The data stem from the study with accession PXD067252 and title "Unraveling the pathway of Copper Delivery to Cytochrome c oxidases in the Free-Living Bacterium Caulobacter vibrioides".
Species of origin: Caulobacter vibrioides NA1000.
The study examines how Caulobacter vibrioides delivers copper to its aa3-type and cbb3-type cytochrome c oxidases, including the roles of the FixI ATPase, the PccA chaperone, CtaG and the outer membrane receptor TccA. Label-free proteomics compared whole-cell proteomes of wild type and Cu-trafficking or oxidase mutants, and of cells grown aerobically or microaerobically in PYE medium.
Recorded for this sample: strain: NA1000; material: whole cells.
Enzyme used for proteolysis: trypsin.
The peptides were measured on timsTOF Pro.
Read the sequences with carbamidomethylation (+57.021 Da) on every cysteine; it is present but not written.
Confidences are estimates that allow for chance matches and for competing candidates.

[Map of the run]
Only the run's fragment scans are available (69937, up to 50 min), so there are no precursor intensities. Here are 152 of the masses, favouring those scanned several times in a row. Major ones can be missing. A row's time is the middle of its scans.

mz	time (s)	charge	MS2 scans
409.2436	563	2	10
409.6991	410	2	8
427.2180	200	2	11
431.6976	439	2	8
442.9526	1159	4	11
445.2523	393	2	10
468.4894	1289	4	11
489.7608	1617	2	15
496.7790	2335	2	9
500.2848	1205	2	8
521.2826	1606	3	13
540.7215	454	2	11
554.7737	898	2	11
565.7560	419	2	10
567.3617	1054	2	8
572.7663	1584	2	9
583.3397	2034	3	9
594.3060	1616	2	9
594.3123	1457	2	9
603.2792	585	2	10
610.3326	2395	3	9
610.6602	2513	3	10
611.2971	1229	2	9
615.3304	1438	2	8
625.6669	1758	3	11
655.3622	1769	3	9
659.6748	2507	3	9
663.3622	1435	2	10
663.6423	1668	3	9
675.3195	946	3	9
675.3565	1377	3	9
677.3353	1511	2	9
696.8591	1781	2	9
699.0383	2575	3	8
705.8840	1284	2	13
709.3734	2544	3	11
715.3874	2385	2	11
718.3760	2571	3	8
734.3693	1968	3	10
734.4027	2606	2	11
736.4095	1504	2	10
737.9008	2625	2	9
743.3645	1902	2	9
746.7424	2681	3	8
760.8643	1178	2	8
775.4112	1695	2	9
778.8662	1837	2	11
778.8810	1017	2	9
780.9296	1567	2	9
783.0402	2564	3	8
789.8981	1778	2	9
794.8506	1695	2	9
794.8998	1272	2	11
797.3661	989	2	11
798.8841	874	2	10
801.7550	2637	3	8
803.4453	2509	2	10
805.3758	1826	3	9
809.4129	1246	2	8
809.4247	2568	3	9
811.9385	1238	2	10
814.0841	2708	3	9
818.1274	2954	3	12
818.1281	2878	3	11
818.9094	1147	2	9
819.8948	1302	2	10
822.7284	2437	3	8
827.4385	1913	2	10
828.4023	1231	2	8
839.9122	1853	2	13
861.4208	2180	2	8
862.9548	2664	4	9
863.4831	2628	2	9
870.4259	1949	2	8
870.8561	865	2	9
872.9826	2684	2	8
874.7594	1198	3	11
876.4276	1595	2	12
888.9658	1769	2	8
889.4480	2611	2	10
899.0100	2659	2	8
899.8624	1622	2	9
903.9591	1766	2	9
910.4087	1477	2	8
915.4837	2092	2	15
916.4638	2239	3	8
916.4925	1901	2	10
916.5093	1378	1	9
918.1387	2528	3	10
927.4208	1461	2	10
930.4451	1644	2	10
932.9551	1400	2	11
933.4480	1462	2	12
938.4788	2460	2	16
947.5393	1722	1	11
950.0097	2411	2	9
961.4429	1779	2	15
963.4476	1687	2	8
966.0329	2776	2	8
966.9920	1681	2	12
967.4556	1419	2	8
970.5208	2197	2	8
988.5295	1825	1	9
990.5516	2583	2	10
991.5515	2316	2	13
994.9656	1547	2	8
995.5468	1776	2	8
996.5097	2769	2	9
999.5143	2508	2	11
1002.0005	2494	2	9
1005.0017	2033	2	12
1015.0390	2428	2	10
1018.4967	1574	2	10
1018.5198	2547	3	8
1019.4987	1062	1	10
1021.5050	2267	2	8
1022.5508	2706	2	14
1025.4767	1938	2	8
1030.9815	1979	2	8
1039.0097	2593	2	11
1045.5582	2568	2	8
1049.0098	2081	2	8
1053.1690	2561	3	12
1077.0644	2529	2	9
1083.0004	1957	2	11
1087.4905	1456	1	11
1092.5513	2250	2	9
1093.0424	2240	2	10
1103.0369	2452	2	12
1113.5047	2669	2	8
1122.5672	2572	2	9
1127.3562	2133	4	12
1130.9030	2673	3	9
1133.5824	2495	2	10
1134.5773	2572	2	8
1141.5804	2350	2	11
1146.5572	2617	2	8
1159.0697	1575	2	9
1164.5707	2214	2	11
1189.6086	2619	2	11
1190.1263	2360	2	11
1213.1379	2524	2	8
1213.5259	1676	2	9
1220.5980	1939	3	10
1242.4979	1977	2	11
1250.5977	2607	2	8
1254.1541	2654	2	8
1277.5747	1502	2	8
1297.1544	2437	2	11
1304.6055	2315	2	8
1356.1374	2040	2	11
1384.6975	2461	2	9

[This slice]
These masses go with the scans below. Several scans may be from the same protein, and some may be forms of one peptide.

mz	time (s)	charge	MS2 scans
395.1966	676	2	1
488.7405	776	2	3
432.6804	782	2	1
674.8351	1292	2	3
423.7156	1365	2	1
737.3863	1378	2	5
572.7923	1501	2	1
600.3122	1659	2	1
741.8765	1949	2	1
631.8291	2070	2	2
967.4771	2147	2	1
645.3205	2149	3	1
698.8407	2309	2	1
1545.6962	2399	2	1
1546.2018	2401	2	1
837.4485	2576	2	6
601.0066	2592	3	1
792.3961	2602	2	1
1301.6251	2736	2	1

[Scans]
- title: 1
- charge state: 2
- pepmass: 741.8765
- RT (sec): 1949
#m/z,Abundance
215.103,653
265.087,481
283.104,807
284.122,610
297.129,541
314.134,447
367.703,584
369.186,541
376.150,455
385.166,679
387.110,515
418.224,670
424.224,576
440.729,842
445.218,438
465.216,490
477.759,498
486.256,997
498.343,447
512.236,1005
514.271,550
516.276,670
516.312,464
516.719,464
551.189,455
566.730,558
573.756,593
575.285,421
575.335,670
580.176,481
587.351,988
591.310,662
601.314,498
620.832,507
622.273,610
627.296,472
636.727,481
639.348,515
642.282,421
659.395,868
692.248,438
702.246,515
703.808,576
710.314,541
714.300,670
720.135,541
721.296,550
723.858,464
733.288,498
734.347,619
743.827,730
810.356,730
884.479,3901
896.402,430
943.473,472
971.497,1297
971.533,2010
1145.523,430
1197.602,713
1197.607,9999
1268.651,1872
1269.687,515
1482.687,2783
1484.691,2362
Ranking:
  VDAPESPEAAVLER | more likely than not
Fragment annotation: y4 516.312, y5 587.351, y8 884.479, y9 971.533, y9^2 486.256, y11 1197.607, y12 1268.651, b2 215.103, b5 512.236, b9 896.402, internal DAP 284.122, internal PES 314.134

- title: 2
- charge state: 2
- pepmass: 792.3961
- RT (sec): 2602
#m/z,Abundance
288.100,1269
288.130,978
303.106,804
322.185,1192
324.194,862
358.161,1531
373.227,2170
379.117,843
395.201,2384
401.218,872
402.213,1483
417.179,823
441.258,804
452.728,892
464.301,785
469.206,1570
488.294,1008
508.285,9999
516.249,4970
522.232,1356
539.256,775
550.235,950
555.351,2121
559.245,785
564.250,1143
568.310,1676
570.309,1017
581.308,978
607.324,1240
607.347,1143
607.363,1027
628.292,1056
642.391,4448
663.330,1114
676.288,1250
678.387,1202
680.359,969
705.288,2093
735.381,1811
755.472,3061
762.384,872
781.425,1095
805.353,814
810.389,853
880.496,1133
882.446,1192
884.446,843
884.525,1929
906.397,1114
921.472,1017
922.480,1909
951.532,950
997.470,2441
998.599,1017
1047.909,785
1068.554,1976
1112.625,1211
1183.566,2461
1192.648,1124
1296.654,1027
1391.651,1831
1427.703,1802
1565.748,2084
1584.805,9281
Ranking:
  VGMLDFQDAVLAHPA | almost certain
Fragment annotation: y4 395.201, y5 508.285, y6 607.363, y7 678.387, y9 921.472, y10 1068.554, y11 1183.566, y12 1296.654, y13 1427.703, b4 401.218, b5 516.249, b6 663.330, b8 906.397, y9-17^2 452.728, a4 373.227, internal LAH 322.185, internal GMLD 417.179

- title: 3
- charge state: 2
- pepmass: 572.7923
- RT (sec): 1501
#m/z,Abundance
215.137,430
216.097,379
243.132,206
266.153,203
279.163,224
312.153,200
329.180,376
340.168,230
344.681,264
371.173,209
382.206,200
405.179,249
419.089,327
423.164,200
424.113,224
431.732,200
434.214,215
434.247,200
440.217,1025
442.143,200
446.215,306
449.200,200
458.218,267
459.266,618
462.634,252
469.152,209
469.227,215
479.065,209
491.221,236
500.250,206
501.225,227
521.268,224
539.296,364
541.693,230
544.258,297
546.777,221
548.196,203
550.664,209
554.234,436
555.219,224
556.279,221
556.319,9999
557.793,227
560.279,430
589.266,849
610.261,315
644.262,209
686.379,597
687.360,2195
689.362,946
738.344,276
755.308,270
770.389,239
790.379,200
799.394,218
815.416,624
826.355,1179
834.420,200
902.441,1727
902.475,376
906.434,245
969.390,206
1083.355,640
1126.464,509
Ranking:
  ELSQMPGVQR | almost certain
Fragment annotation: y4 459.266, y5 556.319, y6 687.360, y7 815.416, y8 902.441, b2 243.132, b4 458.218, b5 589.266, y5-17 539.296, b3-18 312.153, b4-18 440.217, a2 215.137, internal SQ 216.097, internal LSQ 329.180, internal PGVQ 382.206

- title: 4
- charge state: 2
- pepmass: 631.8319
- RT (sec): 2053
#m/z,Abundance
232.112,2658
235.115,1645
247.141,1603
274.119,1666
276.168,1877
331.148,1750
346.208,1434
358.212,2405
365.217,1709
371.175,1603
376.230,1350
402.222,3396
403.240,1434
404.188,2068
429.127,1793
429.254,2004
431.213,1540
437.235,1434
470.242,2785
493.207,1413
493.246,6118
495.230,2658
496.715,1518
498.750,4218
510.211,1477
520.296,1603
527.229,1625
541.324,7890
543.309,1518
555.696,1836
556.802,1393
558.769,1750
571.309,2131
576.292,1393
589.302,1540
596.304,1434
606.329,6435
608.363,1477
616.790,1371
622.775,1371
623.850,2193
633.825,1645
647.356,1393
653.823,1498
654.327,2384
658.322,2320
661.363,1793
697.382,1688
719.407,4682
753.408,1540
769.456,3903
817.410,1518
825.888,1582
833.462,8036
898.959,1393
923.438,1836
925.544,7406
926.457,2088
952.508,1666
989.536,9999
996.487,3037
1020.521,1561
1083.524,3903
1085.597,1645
Ranking:
  LCGVNLLAQM(ox)K | almost certain
Fragment annotation: y4 493.246, y5 606.329, y6 719.407, y7 833.462, y9 989.536, b2 274.119, b3 331.148, y3-64 358.212, y5-17 589.302, y7-64 769.456, y9-64 925.544, b5-17 527.229, b7-17 753.408, b9-17 952.508

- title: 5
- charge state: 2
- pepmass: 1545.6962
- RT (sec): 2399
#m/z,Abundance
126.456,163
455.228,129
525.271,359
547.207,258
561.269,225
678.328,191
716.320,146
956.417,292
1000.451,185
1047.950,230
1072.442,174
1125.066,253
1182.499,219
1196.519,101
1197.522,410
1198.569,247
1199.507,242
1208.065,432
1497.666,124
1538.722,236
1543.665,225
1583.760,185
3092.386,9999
Ranking:
  GEQSYIFMDQPPSLETAPCPPDASPAER | about even
Fragment annotation: y11 1196.519, y14 1497.666, b8 956.417, b10 1199.507, y4-17 455.228, b5-18 547.207, b10-17 1182.499

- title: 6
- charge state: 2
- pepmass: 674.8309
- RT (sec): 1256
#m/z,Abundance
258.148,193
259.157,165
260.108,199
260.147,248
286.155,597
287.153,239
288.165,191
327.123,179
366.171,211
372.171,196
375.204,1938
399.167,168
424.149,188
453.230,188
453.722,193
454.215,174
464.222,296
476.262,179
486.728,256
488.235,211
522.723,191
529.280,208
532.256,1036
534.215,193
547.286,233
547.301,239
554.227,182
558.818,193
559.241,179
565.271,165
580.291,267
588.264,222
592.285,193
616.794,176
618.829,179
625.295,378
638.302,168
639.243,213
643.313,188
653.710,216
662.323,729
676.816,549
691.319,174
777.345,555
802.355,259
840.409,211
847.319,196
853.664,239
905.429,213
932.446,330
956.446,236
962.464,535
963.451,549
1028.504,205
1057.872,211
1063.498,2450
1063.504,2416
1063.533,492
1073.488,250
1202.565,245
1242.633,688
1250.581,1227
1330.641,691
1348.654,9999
Ranking:
  VWTGKDDATPMK | almost certain
Fragment annotation: y3 375.204, y4 476.262, y5 547.286, y6 662.323, y7 777.345, y8 905.429, y8^2 453.230, y9 962.464, y10 1063.504, y10^2 532.256, y11^2 625.295, b2 286.155, b11 1202.565, y5-18 529.280, y11-17^2 616.794, b9-18 956.446, parent 1348.654

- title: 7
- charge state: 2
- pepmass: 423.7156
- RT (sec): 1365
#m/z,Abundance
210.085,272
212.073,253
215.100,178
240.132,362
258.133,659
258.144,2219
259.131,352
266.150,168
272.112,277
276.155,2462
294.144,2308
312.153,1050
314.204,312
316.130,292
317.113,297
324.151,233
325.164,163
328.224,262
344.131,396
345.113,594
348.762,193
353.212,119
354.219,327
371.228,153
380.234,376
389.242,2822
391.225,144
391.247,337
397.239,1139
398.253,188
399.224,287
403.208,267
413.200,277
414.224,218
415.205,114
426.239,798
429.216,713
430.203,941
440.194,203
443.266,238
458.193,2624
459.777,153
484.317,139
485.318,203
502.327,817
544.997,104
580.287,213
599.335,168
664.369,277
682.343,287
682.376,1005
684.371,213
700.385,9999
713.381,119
Ranking: none found

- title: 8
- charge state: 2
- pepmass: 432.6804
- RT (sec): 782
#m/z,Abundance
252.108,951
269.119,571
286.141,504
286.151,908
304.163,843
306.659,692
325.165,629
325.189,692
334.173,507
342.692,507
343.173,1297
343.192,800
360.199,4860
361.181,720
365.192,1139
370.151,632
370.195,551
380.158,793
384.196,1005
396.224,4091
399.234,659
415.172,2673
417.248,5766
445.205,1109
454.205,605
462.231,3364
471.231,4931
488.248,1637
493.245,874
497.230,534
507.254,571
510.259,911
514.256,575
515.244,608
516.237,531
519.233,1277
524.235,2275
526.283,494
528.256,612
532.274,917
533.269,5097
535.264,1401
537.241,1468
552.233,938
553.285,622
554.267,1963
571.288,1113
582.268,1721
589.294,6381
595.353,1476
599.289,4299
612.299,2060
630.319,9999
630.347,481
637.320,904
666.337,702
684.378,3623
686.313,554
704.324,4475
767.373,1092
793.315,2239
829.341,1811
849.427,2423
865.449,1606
Ranking:
  CDGDLER | almost certain
Fragment annotation: y2 304.163, y3 417.248, y4 532.274, y5 589.294, y6 704.324, y2-18 286.151, y3-18 399.234, y4-17 515.244, y5-18 571.288, y6-18 686.313, internal GDL 286.141

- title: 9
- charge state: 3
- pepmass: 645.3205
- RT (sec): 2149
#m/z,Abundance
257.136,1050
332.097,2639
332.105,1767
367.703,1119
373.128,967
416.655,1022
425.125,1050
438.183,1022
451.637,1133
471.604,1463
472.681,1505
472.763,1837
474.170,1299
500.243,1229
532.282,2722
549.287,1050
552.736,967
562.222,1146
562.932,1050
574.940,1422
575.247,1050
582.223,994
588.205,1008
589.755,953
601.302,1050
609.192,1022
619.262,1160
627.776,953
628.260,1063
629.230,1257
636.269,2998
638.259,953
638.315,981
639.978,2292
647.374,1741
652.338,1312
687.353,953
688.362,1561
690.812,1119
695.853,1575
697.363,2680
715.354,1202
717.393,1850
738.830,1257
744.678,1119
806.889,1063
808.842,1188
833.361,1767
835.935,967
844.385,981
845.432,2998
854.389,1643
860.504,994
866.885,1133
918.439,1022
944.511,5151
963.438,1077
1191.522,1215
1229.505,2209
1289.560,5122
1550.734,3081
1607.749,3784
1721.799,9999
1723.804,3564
Ranking:
  VINGCSDLMVEALGDKGR | highly likely
Fragment annotation: y5 532.282, y8 845.432, y9 944.511, y9^2 472.763, y12^2 652.338, y13^2 695.853, y14 1550.734, y15 1607.749, y16 1721.799, y13-17^2 687.353

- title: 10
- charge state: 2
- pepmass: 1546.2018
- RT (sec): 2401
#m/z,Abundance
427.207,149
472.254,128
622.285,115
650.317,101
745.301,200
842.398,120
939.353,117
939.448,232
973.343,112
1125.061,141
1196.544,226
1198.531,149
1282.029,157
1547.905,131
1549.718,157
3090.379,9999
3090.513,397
Ranking:
  GEQSYIFMDQPPSLETAPCPPDASPAER via the M+1 peak | about even
Fragment annotation: y4 472.254, y8 842.398, y9 939.448, y11 1196.544, y22-17^2 1198.531, parent 3090.379

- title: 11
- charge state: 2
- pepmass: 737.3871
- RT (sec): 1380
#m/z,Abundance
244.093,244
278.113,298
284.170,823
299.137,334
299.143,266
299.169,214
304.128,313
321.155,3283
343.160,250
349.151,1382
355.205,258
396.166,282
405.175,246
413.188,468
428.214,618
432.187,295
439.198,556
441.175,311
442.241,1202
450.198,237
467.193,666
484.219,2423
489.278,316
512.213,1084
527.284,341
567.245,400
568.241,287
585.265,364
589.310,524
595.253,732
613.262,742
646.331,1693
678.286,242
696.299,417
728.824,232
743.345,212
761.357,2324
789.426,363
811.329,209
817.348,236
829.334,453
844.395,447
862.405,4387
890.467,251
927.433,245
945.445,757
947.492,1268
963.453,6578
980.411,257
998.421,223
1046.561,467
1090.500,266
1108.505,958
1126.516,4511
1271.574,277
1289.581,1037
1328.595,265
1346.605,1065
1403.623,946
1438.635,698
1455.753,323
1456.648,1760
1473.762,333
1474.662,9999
Ranking:
  LANEVGTSNVAATAR | highly likely
Fragment annotation: y5 489.278, y8 789.426, y9 890.467, y10 947.492, y11 1046.561, b3 299.169, b4 428.214, b5 527.284, parent 1473.762

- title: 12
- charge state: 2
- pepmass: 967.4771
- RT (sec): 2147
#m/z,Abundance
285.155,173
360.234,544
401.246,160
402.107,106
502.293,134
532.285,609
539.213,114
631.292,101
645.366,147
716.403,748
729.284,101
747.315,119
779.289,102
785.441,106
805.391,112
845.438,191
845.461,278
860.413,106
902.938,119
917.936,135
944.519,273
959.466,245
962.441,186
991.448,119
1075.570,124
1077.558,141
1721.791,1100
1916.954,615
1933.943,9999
Same neutral mass as scan 9, at another charge and at about the same time. Recurring here: scan 9's y5, y8, y9 and y16.
Ranking:
  VINGCSDLMVEALGDKGR | almost certain
Fragment annotation: y3 360.234, y5 532.285, y6 645.366, y7 716.403, y8 845.438, y9 944.519, y10 1075.570, y16 1721.791, y17^2 917.936, b6 631.292, b7-17 729.284, parent 1933.943, internal ING 285.155

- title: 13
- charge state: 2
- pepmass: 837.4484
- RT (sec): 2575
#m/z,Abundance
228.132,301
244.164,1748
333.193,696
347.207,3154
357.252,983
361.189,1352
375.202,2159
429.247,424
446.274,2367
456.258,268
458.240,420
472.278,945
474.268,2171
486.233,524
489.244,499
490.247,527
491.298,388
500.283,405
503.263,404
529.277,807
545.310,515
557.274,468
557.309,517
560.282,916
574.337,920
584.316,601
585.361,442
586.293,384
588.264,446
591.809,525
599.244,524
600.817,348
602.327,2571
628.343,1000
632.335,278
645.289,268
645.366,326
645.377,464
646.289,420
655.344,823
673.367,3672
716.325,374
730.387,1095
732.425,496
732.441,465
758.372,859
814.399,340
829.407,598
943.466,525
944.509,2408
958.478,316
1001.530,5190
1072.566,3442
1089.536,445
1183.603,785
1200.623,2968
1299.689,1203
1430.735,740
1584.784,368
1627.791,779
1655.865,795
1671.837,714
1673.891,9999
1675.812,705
Ranking:
  LGGFVQAGPDFIDIPK | almost certain
Fragment annotation: y2 244.164, y3 357.252, y4 472.278, y5 585.361, y6 732.425, y8 944.509, y9 1001.530, y10 1072.566, y11 1200.623, y11^2 600.817, y12 1299.689, b3 228.132, b4 375.202, b5 474.268, b6 602.327, b7 673.367, b8 730.387, b11 1089.536, b14 1430.735, y11-17 1183.603, y11-18^2 591.809, b5-18 456.258, b6-18 584.316, a4 347.207, a5 446.274, a6 574.337, parent 1673.891, internal GGFV 361.189, internal PDFID 588.264

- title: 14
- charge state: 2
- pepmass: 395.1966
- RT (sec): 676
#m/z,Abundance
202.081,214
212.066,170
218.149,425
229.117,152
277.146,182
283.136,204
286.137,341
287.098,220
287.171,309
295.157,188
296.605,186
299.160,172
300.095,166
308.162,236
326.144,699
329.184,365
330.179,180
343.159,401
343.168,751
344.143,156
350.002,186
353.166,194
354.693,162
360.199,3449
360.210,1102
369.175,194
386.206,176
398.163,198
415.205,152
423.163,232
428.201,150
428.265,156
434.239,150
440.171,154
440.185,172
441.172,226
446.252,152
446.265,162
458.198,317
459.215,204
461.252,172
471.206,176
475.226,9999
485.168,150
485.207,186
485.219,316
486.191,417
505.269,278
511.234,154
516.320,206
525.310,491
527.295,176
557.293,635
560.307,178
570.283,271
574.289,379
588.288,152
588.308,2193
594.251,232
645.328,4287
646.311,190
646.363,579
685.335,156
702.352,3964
Ranking:
  SGGIDNAR | almost certain
Fragment annotation: y3 360.199, y4 475.226, y5 588.308, y6 645.328, y7 702.352, b3 202.081, y3-17 343.168, y4-17 458.198, internal ID 229.117, internal GID 286.137, internal IDN 343.159

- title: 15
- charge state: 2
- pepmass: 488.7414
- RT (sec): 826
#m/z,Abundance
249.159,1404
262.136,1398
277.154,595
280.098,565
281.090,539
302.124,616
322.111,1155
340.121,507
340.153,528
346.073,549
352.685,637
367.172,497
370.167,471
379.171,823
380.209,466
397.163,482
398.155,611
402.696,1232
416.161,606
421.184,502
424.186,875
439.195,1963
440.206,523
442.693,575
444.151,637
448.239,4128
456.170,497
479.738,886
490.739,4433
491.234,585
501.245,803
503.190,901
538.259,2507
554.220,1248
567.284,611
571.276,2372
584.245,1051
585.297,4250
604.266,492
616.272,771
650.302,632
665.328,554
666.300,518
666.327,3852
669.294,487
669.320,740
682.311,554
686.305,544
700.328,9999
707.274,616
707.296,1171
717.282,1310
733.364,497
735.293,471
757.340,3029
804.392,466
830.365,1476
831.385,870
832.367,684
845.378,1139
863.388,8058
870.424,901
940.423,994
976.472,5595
Ranking:
  LYDHSVDK | almost certain
Fragment annotation: y2 262.136, y4 448.239, y5 585.297, y6 700.328, y7 863.388, b2 277.154, b5 616.272, b7 830.365, y5-18 567.284, y6-18 682.311, y7-18 845.378, a2 249.159, parent-18^2 479.738, parent 976.472, internal DHSV 439.195, internal YDHS 503.190

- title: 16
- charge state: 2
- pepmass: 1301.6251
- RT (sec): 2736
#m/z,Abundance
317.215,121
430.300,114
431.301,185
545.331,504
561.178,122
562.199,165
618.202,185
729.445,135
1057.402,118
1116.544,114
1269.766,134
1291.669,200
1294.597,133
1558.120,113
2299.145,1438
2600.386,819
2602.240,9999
Ranking:
  DGMPCGPDNIMLTAGSQQALDLIGK | highly likely
Fragment annotation: y3 317.215, y4 430.300, y5 545.331, y7 729.445, y22 2299.145, b5 561.178, b6 618.202, b10 1057.402

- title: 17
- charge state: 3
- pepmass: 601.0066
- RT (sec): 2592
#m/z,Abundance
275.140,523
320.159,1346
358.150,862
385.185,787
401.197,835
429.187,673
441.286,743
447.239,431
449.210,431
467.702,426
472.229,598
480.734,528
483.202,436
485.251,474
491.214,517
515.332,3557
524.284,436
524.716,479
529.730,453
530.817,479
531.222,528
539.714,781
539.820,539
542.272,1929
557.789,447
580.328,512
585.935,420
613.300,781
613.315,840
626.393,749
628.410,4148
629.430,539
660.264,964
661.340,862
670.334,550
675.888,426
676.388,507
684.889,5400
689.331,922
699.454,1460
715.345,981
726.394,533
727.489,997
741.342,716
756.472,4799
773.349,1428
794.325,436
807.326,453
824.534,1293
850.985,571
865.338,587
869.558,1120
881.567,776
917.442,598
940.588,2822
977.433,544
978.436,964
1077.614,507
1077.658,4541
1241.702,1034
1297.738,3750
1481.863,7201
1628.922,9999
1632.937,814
Ranking:
  TAFLAGYHALGALNIIR | almost certain
Fragment annotation: y4 515.332, y5 628.410, y6 699.454, y7 756.472, y8 869.558, y9 940.588, y10 1077.658, y12 1297.738, y13^2 684.889, y14 1481.863, y15 1628.922, b3 320.159, y10-17^2 530.817, y13-17^2 676.388, internal GYH 358.150, internal AGYH 429.187, internal YHAL 485.251
Another precursor seems to contribute: TYHEEIFGPVLQIVR (3+), giving b4 531.222, b5 660.264, b6 773.349, y7 824.534, b8 977.433

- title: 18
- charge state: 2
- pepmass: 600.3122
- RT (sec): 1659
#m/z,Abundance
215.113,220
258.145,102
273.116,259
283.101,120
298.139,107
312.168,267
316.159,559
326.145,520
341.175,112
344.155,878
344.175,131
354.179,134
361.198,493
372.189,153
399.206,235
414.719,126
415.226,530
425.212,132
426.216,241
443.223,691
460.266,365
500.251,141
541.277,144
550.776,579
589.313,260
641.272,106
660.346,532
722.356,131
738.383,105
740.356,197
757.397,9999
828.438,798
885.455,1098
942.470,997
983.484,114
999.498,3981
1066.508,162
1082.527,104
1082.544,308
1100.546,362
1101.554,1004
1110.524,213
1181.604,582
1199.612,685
Ranking:
  VTGGGAPAEVWR | almost certain
Fragment annotation: y2 361.198, y3 460.266, y4 589.313, y5 660.346, y6 757.397, y7 828.438, y7^2 414.719, y8 885.455, y9 942.470, y10 999.498, y10^2 500.251, y11 1100.546, y11^2 550.776, b3 258.145, b5 372.189, b6 443.223, b9 740.356, y2-17 344.175, y11-18 1082.544, b5-18 354.179, b6-18 425.212, a6 415.226, parent 1199.612, internal PAE 298.139

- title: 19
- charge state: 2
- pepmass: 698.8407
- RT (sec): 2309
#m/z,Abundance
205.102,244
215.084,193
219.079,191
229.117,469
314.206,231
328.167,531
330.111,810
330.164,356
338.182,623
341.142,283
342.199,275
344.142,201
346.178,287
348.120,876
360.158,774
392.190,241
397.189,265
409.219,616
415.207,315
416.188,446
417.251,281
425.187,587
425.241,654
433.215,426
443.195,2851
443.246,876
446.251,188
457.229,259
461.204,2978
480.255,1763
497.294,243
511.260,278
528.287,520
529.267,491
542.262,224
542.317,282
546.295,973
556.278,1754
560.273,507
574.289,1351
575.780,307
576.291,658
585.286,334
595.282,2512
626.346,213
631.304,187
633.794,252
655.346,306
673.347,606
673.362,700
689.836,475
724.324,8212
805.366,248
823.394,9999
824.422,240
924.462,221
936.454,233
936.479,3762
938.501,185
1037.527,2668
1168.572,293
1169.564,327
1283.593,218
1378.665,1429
Ranking:
  LDMTLVEDAAYR | almost certain
Fragment annotation: y2 338.182, y3 409.219, y4 480.255, y5 595.282, y6 724.324, y7 823.394, y8 936.479, y9 1037.527, y10 1168.572, y11 1283.593, b2 229.117, b3 360.158, b4 461.204, b5 574.289, b6 673.362, y3-17 392.190, y10-18^2 575.780, y11-17^2 633.794, b4-18 443.195, b5-18 556.278, b6-18 655.346, a4 433.215, a5 546.295, parent-18^2 689.836, internal TLV 314.206, internal MTL-18 328.167, internal DMT-18 330.111, internal LVE 342.199, internal VED 344.142, internal MTL 346.178, internal DMT 348.120, internal TLVE 443.246, internal LVED 457.229

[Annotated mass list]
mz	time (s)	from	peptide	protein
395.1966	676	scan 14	SGGIDNAR	Aminotransferase class I family protein (A0A0H3C9C3)
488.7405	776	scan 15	LYDHSVDK	pbpX
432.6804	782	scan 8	CDGDLER	Endoribonuclease L-PSP (A0A0H3CA66)
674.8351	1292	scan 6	VWTGKDDATPMK	pbpX
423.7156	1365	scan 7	unknown	-
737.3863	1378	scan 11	LANEVGTSNVAATAR	pbpX
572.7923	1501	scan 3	ELSQMPGVQR	AsnC-family transcriptional regulator (A0A0H3CB46)
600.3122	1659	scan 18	VTGGGAPAEVWR	pbpX
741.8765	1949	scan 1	VDAPESPEAAVLER (uncertain)	queF, if the peptide is right
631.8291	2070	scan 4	LCGVNLLAQM(ox)K	Endoribonuclease L-PSP (A0A0H3CA66)
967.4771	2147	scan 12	VINGCSDLMVEALGDKGR	Endoribonuclease L-PSP (A0A0H3CA66)
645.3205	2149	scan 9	VINGCSDLMVEALGDKGR	Endoribonuclease L-PSP (A0A0H3CA66)
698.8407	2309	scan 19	LDMTLVEDAAYR	Aminotransferase class I family protein (A0A0H3C9C3)
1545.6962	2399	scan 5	GEQSYIFMDQPPSLETAPCPPDASPAER (uncertain)	amgK, if the peptide is right
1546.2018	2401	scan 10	GEQSYIFMDQPPSLETAPCPPDASPAER via the M+1 peak (uncertain)	amgK, if the peptide is right
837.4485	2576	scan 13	LGGFVQAGPDFIDIPK	Endoribonuclease L-PSP (A0A0H3CA66)
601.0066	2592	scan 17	TAFLAGYHALGALNIIR	amgK
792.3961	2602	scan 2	VGMLDFQDAVLAHPA	amgK
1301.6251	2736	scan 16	DGMPCGPDNIMLTAGSQQALDLIGK	Aminotransferase class I family protein (A0A0H3C9C3)

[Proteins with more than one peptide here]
- Scans 2 and 17: 2 peptides of N-acetylmuramate/N-acetylglucosamine kinase (amgK, Q9A2M2). These scans cover residues 243-257 and 293-309 of its 363 residues. Scans 5 and 10 may belong here too.
- Scans 4, 8, 9, 12 and 13: 4 peptides of Endoribonuclease L-PSP (CCNA_02241, A0A0H3CA66). These scans cover residues 70-80, 83-89 and 96-129 of its 155 residues.
- Scans 6, 11, 15 and 18: 4 peptides of Multimodular transpeptidase-transglycosylase PbpX (pbpX, A0A0H3C6C5). These scans cover residues 427-441, 497-504, 568-579 and 581-592 of its 653 residues.
- Scans 14, 16 and 19: 3 peptides of Aminotransferase class I family protein (CCNA_02244, A0A0H3C9C3). These scans cover residues 109-133, 219-230 and 250-257 of its 425 residues.